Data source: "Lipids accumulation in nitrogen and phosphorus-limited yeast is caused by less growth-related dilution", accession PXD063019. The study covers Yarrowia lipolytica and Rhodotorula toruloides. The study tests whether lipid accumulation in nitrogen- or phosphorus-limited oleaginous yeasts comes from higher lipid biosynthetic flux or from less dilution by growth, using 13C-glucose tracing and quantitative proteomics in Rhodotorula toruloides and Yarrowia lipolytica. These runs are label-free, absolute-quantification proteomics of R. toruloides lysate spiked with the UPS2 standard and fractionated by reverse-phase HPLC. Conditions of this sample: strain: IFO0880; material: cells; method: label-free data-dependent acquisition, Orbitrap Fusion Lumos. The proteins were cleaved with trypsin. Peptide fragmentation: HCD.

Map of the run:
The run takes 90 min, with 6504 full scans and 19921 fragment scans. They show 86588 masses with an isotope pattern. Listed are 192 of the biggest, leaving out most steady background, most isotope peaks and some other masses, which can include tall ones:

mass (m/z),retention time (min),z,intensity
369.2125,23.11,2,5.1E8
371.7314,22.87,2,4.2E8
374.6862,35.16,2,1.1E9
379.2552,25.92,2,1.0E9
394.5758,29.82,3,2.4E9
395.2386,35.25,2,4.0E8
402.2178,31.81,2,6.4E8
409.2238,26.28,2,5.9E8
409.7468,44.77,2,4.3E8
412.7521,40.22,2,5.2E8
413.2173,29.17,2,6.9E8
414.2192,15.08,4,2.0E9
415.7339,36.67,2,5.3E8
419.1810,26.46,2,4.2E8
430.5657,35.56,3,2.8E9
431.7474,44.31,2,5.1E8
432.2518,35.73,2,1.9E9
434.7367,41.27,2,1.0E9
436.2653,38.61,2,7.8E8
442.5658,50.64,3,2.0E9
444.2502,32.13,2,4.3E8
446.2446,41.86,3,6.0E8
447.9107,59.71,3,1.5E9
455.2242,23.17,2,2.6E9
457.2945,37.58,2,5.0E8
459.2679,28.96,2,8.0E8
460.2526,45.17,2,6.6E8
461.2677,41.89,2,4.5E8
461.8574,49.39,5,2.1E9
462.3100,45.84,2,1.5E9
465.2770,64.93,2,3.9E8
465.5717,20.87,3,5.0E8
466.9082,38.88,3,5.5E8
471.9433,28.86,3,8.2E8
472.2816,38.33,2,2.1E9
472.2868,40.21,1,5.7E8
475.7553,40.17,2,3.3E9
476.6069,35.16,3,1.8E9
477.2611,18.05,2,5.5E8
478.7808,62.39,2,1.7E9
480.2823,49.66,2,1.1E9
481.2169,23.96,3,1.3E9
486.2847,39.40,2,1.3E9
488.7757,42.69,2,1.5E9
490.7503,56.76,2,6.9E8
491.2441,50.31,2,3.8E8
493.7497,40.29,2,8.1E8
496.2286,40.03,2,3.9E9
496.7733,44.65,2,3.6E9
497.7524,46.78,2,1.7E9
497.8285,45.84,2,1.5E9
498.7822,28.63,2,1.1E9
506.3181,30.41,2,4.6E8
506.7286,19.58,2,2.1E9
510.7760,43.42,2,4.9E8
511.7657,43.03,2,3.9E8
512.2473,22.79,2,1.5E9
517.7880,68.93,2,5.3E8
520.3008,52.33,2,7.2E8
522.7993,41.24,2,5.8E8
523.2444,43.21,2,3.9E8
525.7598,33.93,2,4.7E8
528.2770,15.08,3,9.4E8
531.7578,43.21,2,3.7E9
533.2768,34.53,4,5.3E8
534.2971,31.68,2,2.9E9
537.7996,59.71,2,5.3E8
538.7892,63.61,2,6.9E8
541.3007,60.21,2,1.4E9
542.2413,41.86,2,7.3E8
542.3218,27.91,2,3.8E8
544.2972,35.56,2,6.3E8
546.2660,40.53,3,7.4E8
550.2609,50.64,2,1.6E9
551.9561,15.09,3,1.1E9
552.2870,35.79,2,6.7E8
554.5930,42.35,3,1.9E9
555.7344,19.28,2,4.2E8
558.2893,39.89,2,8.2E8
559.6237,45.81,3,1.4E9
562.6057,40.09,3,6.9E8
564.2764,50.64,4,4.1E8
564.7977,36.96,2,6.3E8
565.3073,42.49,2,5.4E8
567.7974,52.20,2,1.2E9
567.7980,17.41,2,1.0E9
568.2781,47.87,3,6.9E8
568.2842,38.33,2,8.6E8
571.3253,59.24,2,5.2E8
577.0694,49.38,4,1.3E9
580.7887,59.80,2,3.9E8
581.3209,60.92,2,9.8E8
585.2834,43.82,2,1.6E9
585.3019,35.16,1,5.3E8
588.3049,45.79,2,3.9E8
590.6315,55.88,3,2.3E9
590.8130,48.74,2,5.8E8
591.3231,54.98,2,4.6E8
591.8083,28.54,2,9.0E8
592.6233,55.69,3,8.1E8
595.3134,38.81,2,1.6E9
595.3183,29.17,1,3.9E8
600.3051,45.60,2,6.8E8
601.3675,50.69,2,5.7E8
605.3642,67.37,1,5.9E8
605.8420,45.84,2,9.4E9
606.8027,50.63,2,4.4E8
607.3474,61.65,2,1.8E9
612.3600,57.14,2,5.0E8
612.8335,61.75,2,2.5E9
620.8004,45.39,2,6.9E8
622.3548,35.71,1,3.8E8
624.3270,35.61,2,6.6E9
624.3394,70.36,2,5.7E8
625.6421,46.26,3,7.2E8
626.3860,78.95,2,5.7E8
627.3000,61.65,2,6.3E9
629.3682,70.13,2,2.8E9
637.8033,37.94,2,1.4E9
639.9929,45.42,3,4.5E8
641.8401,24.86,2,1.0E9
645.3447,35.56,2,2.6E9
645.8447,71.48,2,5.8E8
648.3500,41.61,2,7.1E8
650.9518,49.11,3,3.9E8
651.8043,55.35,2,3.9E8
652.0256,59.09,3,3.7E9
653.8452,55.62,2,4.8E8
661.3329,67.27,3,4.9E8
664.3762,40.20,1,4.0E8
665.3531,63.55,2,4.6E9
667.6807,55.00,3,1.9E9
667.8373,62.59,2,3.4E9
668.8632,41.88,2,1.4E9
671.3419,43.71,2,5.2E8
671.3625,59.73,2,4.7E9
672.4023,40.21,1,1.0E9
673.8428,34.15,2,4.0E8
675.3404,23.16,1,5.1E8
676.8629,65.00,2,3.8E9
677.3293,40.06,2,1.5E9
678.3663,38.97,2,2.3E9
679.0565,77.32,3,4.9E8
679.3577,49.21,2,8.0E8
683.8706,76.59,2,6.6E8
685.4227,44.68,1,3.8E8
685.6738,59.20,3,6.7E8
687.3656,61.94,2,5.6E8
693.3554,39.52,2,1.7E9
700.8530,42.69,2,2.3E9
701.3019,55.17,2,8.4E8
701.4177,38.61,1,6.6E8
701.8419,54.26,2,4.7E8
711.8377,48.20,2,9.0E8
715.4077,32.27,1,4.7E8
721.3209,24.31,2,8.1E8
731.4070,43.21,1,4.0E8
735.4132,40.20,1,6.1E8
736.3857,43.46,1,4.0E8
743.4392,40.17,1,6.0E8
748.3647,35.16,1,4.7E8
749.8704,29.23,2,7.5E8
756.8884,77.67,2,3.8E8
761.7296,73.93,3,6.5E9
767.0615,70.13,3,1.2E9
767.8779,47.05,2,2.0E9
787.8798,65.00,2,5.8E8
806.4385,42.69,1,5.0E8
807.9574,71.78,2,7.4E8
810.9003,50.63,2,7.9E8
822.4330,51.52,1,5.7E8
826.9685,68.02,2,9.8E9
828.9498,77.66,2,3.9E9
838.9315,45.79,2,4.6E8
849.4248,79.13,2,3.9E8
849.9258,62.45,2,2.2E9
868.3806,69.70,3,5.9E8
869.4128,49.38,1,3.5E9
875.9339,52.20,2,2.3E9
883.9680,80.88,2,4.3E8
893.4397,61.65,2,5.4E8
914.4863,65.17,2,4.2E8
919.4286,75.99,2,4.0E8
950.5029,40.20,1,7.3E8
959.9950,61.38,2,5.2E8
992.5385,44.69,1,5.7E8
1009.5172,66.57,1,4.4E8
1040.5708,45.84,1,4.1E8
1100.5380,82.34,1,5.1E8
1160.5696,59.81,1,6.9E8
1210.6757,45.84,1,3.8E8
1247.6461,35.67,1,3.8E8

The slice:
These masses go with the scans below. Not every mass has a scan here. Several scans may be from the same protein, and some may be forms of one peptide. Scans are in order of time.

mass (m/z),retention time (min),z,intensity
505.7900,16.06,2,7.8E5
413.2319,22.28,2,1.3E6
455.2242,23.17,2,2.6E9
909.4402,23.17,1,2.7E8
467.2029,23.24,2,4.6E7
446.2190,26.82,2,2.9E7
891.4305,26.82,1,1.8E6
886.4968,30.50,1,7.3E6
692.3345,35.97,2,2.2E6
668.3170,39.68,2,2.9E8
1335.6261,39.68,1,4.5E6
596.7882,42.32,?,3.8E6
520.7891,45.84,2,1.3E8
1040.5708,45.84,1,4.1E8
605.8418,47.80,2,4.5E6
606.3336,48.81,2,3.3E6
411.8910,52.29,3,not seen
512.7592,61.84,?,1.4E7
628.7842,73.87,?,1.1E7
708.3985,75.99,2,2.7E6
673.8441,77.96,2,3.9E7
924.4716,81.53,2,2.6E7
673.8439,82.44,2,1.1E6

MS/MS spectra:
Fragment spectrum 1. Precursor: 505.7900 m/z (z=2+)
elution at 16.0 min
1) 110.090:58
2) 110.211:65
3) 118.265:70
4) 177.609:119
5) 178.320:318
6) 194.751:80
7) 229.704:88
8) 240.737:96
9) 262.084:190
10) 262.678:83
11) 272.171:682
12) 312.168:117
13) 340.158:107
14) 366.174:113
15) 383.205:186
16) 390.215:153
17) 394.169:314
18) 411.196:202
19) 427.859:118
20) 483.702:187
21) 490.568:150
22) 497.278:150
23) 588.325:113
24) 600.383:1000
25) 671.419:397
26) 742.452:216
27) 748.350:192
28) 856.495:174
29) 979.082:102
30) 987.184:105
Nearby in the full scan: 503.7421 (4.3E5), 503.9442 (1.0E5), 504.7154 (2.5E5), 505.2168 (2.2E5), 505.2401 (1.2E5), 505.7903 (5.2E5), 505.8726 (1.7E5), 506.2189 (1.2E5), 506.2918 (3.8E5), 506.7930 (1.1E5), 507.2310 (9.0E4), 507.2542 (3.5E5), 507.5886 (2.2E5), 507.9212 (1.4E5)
Hits:
#1 GPNAAPLSRK (90%)
Fragment assignments:
m/z 600.383: y5
m/z 671.419: y6
m/z 394.169: b5-NH3
m/z 742.452: y7
m/z 411.196: b5
m/z 856.495: y8
m/z 497.278: parent-NH3++
m/z 340.158: b4

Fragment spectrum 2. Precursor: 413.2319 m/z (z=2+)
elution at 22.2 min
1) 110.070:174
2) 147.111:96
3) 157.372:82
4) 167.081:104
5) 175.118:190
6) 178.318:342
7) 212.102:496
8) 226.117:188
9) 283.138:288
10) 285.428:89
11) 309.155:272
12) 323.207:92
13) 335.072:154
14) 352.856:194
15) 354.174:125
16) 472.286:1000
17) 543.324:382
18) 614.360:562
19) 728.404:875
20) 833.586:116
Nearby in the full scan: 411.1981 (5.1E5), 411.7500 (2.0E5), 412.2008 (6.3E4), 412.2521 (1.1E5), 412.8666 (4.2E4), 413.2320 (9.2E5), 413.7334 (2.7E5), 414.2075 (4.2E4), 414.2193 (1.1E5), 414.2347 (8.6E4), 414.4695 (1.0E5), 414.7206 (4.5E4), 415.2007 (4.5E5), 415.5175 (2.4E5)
Hits:
#1 PNAAPLSR (99%)
Fragment assignments:
m/z 472.286: y4
m/z 728.404: y7
m/z 614.360: y6
m/z 212.102: b2
m/z 543.324: y5
m/z 283.138: b3
m/z 175.118: y1
m/z 354.174: b4

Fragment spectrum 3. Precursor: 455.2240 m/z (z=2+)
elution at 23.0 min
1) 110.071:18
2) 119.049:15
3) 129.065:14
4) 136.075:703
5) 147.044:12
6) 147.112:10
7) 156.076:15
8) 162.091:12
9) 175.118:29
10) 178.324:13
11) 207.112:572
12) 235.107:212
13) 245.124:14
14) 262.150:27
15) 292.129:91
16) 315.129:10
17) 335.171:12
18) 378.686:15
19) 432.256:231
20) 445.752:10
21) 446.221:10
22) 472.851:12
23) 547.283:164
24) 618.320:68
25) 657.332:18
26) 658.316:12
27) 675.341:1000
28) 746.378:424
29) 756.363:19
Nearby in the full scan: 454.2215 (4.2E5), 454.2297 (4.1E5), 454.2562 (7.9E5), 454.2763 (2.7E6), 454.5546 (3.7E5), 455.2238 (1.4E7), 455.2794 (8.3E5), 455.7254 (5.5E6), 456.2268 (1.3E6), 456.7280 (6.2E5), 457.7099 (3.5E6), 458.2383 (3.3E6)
Hits:
#1 YAGADGLSR (99%)
Fragment assignments:
m/z 675.341: y7
m/z 136.075: immonium Y
m/z 207.112: a2
m/z 746.378: y8
m/z 432.256: y4
m/z 235.107: b2
m/z 547.283: y5
m/z 292.129: b3
m/z 618.320: y6
m/z 175.118: y1
m/z 262.150: y2
m/z 657.332: y7-H2O
m/z 245.124: y2-NH3
m/z 129.065: int. AG
m/z 658.316: y7-NH3
m/z 315.129: int. AGAD
m/z 446.221: parent-H2O++

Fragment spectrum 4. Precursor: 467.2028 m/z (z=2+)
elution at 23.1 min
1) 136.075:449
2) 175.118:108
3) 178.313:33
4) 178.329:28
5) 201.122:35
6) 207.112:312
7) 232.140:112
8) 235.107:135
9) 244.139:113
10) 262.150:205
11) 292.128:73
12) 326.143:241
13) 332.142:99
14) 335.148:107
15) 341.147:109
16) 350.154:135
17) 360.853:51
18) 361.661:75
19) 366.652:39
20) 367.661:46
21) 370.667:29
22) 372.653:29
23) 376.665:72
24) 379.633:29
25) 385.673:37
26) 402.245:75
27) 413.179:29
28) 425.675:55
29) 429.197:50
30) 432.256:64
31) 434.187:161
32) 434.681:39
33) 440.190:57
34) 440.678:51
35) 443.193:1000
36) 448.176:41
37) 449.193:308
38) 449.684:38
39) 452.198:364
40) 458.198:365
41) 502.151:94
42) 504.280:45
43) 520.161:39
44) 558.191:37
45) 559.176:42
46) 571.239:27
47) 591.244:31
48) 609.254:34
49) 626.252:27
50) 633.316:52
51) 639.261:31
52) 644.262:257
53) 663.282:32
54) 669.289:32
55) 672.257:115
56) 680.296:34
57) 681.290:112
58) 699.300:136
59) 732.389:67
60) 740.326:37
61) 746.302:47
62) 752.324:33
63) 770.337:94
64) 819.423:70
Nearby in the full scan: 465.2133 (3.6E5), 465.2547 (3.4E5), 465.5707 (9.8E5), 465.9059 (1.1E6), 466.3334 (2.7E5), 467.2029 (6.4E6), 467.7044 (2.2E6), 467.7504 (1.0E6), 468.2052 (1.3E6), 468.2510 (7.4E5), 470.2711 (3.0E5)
Relative to scan 3, this peptide measures about 23.96 Da heavier. The peaks in common include that scan's b2, b3, y1, y2 and y4. Moved by the same mass: that scan's y5 to 571.239, y7 to 699.300, y8 to 770.337.
Hits:
#1 YAGADGLSR with an aluminium ion in place of three protons (+23.958 Da); the site is not settled (90%)
Fragment assignments:
m/z 136.075: immonium Y
m/z 458.198: parent-H2O++
m/z 207.112: a2
m/z 644.262: a7
m/z 262.150: y2
m/z 699.300: y7
m/z 350.154: y7++
m/z 235.107: b2
m/z 672.257: b7
m/z 244.139: y2-H2O
m/z 681.290: y7-H2O
m/z 341.147: y7-H2O++
m/z 175.118: y1
m/z 502.151: b5
m/z 770.337: y8
m/z 292.128: b3
m/z 376.665: y8-H2O++
m/z 432.256: y4
m/z 559.176: b6
m/z 385.673: y8++
m/z 201.122: int. LS
m/z 752.324: y8-H2O
m/z 571.239: y5

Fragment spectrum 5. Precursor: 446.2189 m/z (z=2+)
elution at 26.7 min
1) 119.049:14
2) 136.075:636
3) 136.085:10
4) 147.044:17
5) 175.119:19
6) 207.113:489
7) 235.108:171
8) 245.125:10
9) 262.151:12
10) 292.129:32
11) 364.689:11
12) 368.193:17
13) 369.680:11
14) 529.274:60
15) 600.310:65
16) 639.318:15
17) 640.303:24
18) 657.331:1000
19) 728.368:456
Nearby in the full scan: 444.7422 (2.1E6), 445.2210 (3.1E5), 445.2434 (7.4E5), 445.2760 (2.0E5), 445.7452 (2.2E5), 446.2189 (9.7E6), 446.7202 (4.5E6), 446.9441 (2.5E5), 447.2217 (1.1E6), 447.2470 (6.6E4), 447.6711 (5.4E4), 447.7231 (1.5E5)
Compared with scan 3, this peptide measures about 18.01 Da lighter. Shared peaks include scan 3's b2, b3, y1 and y2. Shifted by that mass: that scan's y5 to 529.274, y6 to 600.310, y7 to 657.331, y8 to 728.368.
Hits:
#1 YAGAD[-18.0106]GLSR (85%)
Fragment assignments:
m/z 657.331: y7
m/z 136.075: immonium Y
m/z 207.113: a2
m/z 728.368: y8
m/z 235.108: b2
m/z 600.310: y6
m/z 529.274: y5
m/z 292.129: b3
m/z 640.303: y7-NH3
m/z 175.119: y1
m/z 639.318: y7-H2O
m/z 262.151: y2
m/z 364.689: y8++
m/z 245.125: y2-NH3

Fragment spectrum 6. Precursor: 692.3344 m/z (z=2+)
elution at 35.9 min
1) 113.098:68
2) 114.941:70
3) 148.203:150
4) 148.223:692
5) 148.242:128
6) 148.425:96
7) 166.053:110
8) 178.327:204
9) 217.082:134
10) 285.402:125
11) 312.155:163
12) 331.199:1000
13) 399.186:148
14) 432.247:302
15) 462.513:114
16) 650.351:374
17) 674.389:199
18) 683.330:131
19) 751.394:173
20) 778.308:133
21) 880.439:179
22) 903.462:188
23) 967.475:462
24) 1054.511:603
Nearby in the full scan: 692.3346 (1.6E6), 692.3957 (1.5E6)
Hits:
#1 ESLSSETPAAYTK (99%)
Fragment assignments:
m/z 1054.511: y10
m/z 967.475: y9
m/z 650.351: y6
m/z 880.439: y8
m/z 751.394: y7
m/z 312.155: b3-H2O
m/z 399.186: b4-H2O
m/z 217.082: b2
m/z 683.330: parent-H2O++

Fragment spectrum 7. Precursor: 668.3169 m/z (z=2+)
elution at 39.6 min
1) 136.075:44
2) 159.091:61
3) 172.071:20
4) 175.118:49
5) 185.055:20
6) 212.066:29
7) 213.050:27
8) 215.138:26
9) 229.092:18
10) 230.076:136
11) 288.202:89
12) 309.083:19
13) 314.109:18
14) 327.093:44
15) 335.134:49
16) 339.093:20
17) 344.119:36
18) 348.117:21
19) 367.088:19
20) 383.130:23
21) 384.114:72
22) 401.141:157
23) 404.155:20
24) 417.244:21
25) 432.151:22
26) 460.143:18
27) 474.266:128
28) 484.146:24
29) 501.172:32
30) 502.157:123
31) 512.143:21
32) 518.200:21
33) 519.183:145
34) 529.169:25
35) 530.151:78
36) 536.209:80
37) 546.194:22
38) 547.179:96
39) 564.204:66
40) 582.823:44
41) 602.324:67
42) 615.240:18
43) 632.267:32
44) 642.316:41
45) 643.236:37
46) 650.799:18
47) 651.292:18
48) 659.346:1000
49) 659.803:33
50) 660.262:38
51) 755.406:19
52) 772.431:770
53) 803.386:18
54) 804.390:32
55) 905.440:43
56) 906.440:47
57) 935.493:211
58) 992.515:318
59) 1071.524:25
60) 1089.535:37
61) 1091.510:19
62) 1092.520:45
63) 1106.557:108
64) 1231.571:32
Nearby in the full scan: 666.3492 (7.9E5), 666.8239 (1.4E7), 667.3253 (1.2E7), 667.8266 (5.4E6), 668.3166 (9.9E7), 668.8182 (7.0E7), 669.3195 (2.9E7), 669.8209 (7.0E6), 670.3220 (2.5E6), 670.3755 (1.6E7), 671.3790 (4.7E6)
Hits:
#1 DNNGYIGQGELR (99%)
Fragment assignments:
m/z 659.346: y6
m/z 772.431: y7
m/z 992.515: y9
m/z 935.493: y8
m/z 401.141: b4
m/z 230.076: b2
m/z 474.266: y4
m/z 1106.557: y10
m/z 547.179: b5-NH3
m/z 288.202: y2
m/z 536.209: a5
m/z 384.114: b4-NH3
m/z 602.324: y5
m/z 564.204: b5
m/z 335.134: int. NGY
m/z 175.118: y1
m/z 327.093: b3-NH3
m/z 136.075: immonium Y
m/z 642.316: y6-NH3
m/z 660.262: b6-NH3
m/z 1089.535: y10-NH3
m/z 344.119: b3
m/z 659.803: parent-NH3++
m/z 212.066: b2-H2O
m/z 213.050: b2-NH3
m/z 383.130: b4-H2O
m/z 546.194: b5-H2O
m/z 417.244: y3
m/z 172.071: int. NG
m/z 755.406: y7-NH3
m/z 229.092: int. NN

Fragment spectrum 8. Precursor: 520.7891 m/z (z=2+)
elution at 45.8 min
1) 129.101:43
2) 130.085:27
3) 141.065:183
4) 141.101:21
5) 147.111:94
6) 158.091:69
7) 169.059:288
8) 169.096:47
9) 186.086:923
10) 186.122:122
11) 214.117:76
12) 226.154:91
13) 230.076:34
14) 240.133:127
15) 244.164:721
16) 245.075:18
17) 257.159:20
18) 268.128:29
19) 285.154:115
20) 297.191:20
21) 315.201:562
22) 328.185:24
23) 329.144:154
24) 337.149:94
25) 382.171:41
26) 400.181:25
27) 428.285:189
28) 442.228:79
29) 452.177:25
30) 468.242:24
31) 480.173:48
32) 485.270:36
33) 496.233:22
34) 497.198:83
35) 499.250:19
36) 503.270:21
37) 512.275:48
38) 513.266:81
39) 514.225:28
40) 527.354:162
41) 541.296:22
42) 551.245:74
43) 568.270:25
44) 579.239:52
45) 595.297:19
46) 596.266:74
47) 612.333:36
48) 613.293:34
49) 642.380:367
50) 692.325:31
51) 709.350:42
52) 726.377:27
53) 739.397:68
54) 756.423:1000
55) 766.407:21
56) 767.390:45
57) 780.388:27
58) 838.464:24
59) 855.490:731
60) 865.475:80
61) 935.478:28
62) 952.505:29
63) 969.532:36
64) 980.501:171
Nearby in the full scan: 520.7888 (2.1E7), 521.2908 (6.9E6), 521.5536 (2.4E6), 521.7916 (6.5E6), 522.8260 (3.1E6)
Hits:
#1 ANVNDVIAPK (99%)
Fragment assignments:
m/z 756.423: y7
m/z 186.086: b2
m/z 855.490: y8
m/z 244.164: y2
m/z 315.201: y3
m/z 642.380: y6
m/z 169.059: b2-NH3
m/z 428.285: y4
m/z 527.354: y5
m/z 329.144: int. VND
m/z 186.122: int. NV-CO
m/z 285.154: b3
m/z 147.111: y1
m/z 226.154: y2-H2O
m/z 497.198: b5-NH3
m/z 442.228: int. NDVI
m/z 214.117: int. NV
m/z 596.266: b6-NH3
m/z 158.091: a2
m/z 739.397: y7-NH3
m/z 512.275: parent-NH3++
m/z 169.096: int. AP
m/z 129.101: y1-H2O
m/z 709.350: b7-NH3
m/z 382.171: b4-NH3
m/z 485.270: y9++
m/z 969.532: y9
m/z 613.293: b6
m/z 230.076: int. ND
m/z 952.505: y9-NH3
m/z 268.128: b3-NH3
m/z 514.225: b5
m/z 726.377: b7
m/z 780.388: b8-NH3
m/z 130.085: y1-NH3
m/z 838.464: y8-NH3
m/z 328.185: int. DVI
m/z 141.101: int. AP-CO
m/z 257.159: a3
m/z 297.191: y3-H2O

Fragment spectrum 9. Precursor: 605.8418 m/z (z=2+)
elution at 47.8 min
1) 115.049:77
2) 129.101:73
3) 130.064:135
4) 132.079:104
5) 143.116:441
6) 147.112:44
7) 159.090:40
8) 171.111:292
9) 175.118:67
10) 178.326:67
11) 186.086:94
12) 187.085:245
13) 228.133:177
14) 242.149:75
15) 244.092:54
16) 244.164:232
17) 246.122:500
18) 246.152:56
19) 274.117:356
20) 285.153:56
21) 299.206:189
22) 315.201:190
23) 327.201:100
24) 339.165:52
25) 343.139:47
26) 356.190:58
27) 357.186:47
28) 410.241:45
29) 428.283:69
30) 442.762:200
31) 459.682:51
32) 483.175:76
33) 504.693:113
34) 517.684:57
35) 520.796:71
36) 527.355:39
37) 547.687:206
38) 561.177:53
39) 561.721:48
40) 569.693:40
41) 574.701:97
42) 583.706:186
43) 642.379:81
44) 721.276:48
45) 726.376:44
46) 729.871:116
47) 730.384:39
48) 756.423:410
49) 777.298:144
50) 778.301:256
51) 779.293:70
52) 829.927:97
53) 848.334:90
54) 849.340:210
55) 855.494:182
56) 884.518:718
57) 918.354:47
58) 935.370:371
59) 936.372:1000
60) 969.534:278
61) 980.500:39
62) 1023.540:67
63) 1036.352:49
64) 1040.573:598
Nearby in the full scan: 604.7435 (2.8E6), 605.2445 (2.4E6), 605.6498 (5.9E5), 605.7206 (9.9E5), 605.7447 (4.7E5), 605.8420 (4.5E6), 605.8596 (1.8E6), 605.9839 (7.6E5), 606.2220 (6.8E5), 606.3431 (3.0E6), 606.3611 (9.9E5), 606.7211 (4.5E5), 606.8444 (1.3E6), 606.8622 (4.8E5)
Compared with scan 8, the neutral mass is about 170.11 Da heavier. Shared peaks include that scan's y2, y3, y4, y5, y6, y7, y8 and y9. Moved by the same mass: scan 8's b2 to 356.190 (b4 here).
Hits:
#1 AVANVNDVIAPK (99%)
Fragment assignments:
m/z 1040.573: y10
m/z 143.116: a2
m/z 756.423: y7
m/z 171.111: b2
m/z 969.534: y9
m/z 244.164: y2
m/z 315.201: y3
m/z 855.494: y8
m/z 642.379: y6
m/z 242.149: b3
m/z 129.101: y1-H2O
m/z 520.796: y10++
m/z 428.283: y4
m/z 1023.540: y10-NH3
m/z 356.190: b4
m/z 285.153: int. VAN
m/z 339.165: b4-NH3
m/z 147.112: y1
m/z 527.355: y5

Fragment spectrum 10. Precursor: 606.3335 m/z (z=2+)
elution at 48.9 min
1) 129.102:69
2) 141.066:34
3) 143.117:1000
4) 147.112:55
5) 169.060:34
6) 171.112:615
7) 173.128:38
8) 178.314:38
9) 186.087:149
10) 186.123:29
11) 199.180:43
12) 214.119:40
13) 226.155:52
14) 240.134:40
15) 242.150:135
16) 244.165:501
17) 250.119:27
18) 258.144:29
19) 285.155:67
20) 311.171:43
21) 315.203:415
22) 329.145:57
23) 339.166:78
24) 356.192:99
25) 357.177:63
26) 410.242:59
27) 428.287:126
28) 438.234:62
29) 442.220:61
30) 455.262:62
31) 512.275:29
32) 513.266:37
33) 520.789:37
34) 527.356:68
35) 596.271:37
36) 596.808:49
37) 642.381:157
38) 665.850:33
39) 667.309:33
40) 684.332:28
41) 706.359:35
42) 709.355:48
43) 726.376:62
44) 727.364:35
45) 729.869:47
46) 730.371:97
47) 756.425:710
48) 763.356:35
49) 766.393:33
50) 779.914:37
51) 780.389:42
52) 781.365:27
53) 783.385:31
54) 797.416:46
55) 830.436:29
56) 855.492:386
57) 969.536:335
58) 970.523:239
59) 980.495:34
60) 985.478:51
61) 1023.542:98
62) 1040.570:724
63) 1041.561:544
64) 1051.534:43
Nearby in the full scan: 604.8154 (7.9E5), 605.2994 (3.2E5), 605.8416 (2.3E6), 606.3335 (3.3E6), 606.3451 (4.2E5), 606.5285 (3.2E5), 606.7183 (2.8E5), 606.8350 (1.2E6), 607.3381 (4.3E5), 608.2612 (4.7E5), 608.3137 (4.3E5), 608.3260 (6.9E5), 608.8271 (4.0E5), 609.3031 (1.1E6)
Hits:
#1 AVANVNDVIAPK picked at isotope +1 (45%)
#2 AVAN[+0.9840]VNDVIAPK (45%)
The extra dalton could be deamidation or an isotope peak.
Fragment assignments (top candidate):
m/z 143.117: a2
m/z 1040.570: y10
m/z 756.425: y7
m/z 171.112: b2
m/z 244.165: y2
m/z 315.203: y3
m/z 855.492: y8
m/z 969.536: y9
m/z 642.381: y6
m/z 186.087: int. AN
m/z 242.150: b3
m/z 428.287: y4
m/z 356.192: b4
m/z 1023.542: y10-NH3
m/z 339.166: b4-NH3
m/z 129.102: y1-H2O
m/z 527.356: y5
m/z 285.155: int. VAN
m/z 455.262: b5
m/z 438.234: b5-NH3
m/z 329.145: int. VND
m/z 147.112: y1
m/z 226.155: y2-H2O
m/z 214.119: int. NV
m/z 520.789: y10++
m/z 667.309: b7-NH3
m/z 512.275: y10-NH3++
m/z 186.123: int. NV-CO
m/z 684.332: b7

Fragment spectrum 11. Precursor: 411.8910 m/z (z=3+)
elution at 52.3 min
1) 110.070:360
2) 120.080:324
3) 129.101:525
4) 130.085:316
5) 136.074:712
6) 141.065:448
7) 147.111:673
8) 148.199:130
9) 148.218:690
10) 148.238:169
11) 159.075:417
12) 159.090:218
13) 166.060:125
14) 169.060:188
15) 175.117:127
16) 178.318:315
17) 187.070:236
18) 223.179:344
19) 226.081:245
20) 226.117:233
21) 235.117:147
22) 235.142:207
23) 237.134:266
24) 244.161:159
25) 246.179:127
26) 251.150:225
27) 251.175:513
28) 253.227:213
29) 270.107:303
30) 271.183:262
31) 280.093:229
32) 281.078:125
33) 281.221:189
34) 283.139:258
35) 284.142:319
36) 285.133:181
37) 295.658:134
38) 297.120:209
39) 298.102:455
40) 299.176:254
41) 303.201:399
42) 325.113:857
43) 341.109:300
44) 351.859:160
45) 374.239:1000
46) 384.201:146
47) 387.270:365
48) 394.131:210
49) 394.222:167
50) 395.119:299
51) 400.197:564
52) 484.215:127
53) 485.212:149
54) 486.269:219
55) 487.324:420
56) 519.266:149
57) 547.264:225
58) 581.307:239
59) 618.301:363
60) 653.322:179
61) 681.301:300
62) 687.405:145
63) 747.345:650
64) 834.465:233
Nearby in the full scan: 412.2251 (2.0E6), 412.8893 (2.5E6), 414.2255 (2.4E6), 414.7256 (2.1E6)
Hits:
#1 YVHFAELAGVK (99%)
Fragment assignments:
m/z 374.239: y4
m/z 136.074: immonium Y
m/z 147.111: y1
m/z 747.345: b6
m/z 400.197: b3
m/z 129.101: y1-H2O
m/z 487.324: y5
m/z 303.201: y3
m/z 618.301: b5
m/z 110.070: immonium H
m/z 120.080: immonium F
m/z 130.085: y1-NH3
m/z 834.465: y8
m/z 547.264: b4
m/z 486.269: y9++
m/z 235.142: a2
m/z 244.161: y5++
m/z 485.212: int. HFAE
m/z 519.266: a4
m/z 384.201: int. VHF
m/z 687.405: y7
m/z 246.179: y2

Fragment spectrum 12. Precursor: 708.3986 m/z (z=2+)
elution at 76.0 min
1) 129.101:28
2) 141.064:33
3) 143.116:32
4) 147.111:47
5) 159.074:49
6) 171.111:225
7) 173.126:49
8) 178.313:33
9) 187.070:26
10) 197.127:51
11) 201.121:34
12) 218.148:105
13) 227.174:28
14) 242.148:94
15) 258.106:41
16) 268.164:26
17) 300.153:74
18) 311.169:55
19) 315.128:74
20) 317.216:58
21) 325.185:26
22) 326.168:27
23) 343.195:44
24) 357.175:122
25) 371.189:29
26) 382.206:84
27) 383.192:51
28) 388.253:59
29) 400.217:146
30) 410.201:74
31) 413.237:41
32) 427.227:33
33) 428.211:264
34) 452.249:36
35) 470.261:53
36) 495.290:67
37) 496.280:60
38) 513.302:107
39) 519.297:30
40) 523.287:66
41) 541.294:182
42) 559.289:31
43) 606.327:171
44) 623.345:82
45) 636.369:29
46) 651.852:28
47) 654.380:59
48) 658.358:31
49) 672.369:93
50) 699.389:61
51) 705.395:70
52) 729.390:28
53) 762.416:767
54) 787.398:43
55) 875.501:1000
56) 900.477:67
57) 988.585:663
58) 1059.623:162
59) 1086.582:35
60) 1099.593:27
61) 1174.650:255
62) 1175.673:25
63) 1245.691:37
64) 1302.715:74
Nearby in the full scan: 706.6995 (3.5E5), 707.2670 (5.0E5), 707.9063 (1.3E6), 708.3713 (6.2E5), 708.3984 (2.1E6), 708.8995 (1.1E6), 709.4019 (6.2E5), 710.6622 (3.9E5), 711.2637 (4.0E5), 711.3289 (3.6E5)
Hits:
#1 LGAN[+0.9840]AILGVSMAVAK (99%)
Fragment assignments:
m/z 875.501: y9
m/z 762.416: y8
m/z 988.585: y10
m/z 428.211: b5
m/z 1174.650: y12
m/z 171.111: b2
m/z 541.294: b6
m/z 606.327: y6
m/z 1059.623: y11
m/z 400.217: a5
m/z 357.175: b4
m/z 513.302: a6
m/z 218.148: y2
m/z 242.148: b3
m/z 623.345: y13++
m/z 315.128: int. GAN[+0.9840]A
m/z 410.201: b5-H2O
m/z 1302.715: y14
m/z 300.153: int. N[+0.9840]AI
m/z 705.395: y7
m/z 523.287: b6-H2O
m/z 699.389: parent-H2O++
m/z 654.380: b7
m/z 388.253: y4
m/z 317.216: y3
m/z 159.074: int. AN[+0.9840]-CO
m/z 147.111: y1
m/z 258.106: int. AN[+0.9840]A
m/z 413.237: int. N[+0.9840]AIL
m/z 1245.691: y13
m/z 201.121: y2-NH3
m/z 143.116: a2
m/z 519.297: y5
m/z 371.189: int. AN[+0.9840]AI
m/z 636.369: b7-H2O
m/z 227.174: int. IL
m/z 651.852: y14++
m/z 129.101: y1-H2O
m/z 1099.593: b12
m/z 187.070: int. AN[+0.9840]

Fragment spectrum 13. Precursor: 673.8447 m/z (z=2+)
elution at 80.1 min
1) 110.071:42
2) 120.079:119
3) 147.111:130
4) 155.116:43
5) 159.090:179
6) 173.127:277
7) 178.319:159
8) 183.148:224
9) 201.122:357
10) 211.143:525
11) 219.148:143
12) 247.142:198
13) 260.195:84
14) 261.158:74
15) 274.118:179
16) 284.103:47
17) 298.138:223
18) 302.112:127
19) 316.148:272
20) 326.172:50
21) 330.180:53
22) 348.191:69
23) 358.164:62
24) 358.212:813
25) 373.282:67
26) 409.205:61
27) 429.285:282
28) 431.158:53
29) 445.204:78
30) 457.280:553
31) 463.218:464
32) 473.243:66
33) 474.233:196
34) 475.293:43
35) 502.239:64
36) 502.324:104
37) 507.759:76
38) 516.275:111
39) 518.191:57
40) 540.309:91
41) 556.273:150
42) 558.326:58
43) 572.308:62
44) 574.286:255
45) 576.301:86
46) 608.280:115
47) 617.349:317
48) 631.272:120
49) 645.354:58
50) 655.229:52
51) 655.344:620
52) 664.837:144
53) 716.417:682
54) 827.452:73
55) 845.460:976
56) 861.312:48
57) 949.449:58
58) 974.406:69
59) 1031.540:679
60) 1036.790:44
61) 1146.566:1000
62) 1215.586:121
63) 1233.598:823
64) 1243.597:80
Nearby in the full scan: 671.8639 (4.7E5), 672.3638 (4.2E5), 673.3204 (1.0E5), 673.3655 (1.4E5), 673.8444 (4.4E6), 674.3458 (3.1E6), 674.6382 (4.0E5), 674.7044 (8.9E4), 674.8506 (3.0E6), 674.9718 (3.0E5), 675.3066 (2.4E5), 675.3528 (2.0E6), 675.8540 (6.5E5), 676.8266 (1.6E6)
Hits:
#1 LSDWEVDELLK (99%)
Fragment assignments:
m/z 1146.566: y9
m/z 845.460: y7
m/z 1233.598: y10
m/z 716.417: y6
m/z 1031.540: y8
m/z 201.122: b2
m/z 617.349: y5
m/z 173.127: a2
m/z 316.148: b3
m/z 298.138: b3-H2O
m/z 474.233: a4
m/z 159.090: immonium W
m/z 274.118: int. DW-CO
m/z 664.837: parent-H2O++
m/z 147.111: y1
m/z 302.112: int. DW
m/z 1215.586: y10-H2O
m/z 631.272: b5
m/z 516.275: y8++
m/z 502.324: y4
m/z 260.195: y2
m/z 507.759: y8-NH3++
m/z 827.452: y7-H2O
m/z 974.406: b8
m/z 373.282: y3
m/z 502.239: b4
m/z 518.191: int. SDWE
m/z 431.158: int. DWE

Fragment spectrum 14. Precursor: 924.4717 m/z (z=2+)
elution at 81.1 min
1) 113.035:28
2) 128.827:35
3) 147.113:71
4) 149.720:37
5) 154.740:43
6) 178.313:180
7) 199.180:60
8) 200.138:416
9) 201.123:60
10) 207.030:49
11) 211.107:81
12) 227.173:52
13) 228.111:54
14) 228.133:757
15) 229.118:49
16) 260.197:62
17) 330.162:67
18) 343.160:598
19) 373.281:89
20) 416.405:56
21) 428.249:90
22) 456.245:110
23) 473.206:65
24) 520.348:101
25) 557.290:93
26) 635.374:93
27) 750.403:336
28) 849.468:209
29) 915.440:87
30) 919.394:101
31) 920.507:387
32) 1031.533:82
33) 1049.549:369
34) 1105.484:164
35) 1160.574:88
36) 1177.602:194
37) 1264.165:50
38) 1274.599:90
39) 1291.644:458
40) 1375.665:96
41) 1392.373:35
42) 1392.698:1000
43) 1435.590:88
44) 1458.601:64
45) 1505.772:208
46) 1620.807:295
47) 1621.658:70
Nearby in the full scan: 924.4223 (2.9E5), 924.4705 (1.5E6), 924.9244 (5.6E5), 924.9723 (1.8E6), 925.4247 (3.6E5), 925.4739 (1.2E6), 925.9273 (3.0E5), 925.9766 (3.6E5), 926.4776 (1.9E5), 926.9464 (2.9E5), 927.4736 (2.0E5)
Hits:
#1 NLDITNQEAVDDFLIK (99%)
Fragment assignments:
m/z 1392.698: y12
m/z 228.133: b2
m/z 343.160: b3
m/z 1291.644: y11
m/z 200.138: a2
m/z 920.507: y8
m/z 1049.549: y9
m/z 750.403: y6
m/z 1620.807: y14
m/z 849.468: y7
m/z 1505.772: y13
m/z 1177.602: y10
m/z 456.245: b4
m/z 520.348: y4
m/z 1375.665: y12-NH3
m/z 635.374: y5
m/z 557.290: b5
m/z 428.249: a4
m/z 373.281: y3
m/z 1160.574: y10-NH3
m/z 1031.533: y9-H2O
m/z 211.107: b2-NH3
m/z 147.113: y1
m/z 260.197: y2
m/z 201.123: int. LD-CO
m/z 199.180: int. LI-CO
m/z 227.173: int. LI
m/z 229.118: int. LD

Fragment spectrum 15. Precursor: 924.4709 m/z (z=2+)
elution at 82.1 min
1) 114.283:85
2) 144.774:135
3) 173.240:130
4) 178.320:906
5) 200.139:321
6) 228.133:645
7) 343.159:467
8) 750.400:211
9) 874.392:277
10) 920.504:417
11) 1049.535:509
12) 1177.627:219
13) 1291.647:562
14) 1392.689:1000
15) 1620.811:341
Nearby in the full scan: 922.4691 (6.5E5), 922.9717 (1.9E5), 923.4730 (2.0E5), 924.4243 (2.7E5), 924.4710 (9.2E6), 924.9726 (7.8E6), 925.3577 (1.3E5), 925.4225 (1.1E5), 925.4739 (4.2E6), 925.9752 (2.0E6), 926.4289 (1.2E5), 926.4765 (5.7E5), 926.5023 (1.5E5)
The same precursor as scan 14. The peaks in common include that scan's b2, b3, y6, y8, y9, y11, y12 and y14.
Hits:
#1 NLDITNQEAVDDFLIK (99%)
Fragment assignments:
m/z 1392.689: y12
m/z 228.133: b2
m/z 1291.647: y11
m/z 1049.535: y9
m/z 343.159: b3
m/z 920.504: y8
m/z 1620.811: y14
m/z 200.139: a2
m/z 750.400: y6

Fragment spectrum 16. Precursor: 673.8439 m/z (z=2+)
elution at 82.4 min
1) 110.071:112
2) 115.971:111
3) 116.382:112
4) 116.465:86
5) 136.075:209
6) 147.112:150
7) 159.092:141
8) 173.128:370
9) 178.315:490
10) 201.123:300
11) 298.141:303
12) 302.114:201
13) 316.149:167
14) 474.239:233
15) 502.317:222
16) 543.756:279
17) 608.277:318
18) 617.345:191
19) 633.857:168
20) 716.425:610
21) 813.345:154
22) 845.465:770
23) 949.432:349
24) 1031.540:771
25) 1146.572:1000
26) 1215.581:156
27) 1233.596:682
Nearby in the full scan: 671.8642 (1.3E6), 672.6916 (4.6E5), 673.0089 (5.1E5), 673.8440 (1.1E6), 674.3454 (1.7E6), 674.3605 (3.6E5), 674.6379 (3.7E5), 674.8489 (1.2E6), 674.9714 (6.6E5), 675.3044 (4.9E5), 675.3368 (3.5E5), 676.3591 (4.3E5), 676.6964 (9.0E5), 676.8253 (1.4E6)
The same precursor as scan 13, but 2 min later. Shared peaks include scan 13's y1, y4, y5, y6, y7, y8, y9 and y10.
Hits:
#1 LSDWEVDELLK (99%)
Fragment assignments:
m/z 1146.572: y9
m/z 1031.540: y8
m/z 845.465: y7
m/z 1233.596: y10
m/z 716.425: y6
m/z 173.128: a2
m/z 298.141: b3-H2O
m/z 201.123: b2
m/z 502.317: y4
m/z 302.114: int. DW
m/z 617.345: y5
m/z 316.149: b3
m/z 1215.581: y10-H2O
m/z 147.112: y1
m/z 159.092: immonium W

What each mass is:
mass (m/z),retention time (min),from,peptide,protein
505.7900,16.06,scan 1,GPNAAPLSRK,phosphopyruvate hydratase (A0A2T0AIZ8)
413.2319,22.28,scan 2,PNAAPLSR,phosphopyruvate hydratase (A0A2T0AIZ8)
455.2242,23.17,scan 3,YAGADGLSR,phosphopyruvate hydratase (A0A2T0AIZ8)
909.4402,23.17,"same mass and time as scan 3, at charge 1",YAGADGLSR,phosphopyruvate hydratase (A0A2T0AIZ8)
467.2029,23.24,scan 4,YAGADGLSR with an aluminium ion in place of three protons (+23.958 Da); the site is not settled,phosphopyruvate hydratase (A0A2T0AIZ8)
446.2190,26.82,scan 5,YAGAD[-18.0106]GLSR,phosphopyruvate hydratase (A0A2T0AIZ8)
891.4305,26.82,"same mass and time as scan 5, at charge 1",YAGAD[-18.0106]GLSR,phosphopyruvate hydratase (A0A2T0AIZ8)
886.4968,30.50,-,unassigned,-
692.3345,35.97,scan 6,ESLSSETPAAYTK,Uncharacterized protein (A0A0K3CDB8)
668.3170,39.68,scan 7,DNNGYIGQGELR,Myosin regulatory light chain cdc4 (A0A511KF24)
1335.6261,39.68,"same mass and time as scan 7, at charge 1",DNNGYIGQGELR,Myosin regulatory light chain cdc4 (A0A511KF24)
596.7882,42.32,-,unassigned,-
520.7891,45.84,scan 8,ANVNDVIAPK,phosphopyruvate hydratase (A0A2T0AIZ8)
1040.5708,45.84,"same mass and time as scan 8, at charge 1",ANVNDVIAPK,phosphopyruvate hydratase (A0A2T0AIZ8)
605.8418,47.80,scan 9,AVANVNDVIAPK,phosphopyruvate hydratase (A0A2T0AIZ8)
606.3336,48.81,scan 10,AVANVNDVIAPK picked at isotope +1 (uncertain),phosphopyruvate hydratase (A0A2T0AIZ8)
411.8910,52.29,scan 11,YVHFAELAGVK,phosphopyruvate hydratase (A0A2T0AIZ8)
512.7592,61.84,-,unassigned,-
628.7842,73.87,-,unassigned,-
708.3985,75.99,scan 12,LGAN[+0.9840]AILGVSMAVAK,phosphopyruvate hydratase (A0A2T0AIZ8)
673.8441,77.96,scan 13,LSDWEVDELLK,a variant or close relative of Myosin regulatory light chain cdc4 (A0A511KF24)
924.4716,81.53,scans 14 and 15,NLDITNQEAVDDFLIK,phosphopyruvate hydratase (A0A2T0AIZ8)
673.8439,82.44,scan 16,LSDWEVDELLK,a variant or close relative of Myosin regulatory light chain cdc4 (A0A511KF24)

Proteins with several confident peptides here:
- Scans 1, 2, 3, 4, 5, 8, 9, 10, 11, 12, 14 and 15: 8 peptides of phosphopyruvate hydratase (AAT19DRAFT_9037, A0A2T0AIZ8). These scans cover residues 92-103, 108-123, 133-147, 158-168 and 455-473 of its 473 residues.
- Scans 7, 13 and 16: 2 peptides of Myosin regulatory light chain cdc4 (Rt10032_c06g2995, A0A511KF24) or of its close relatives.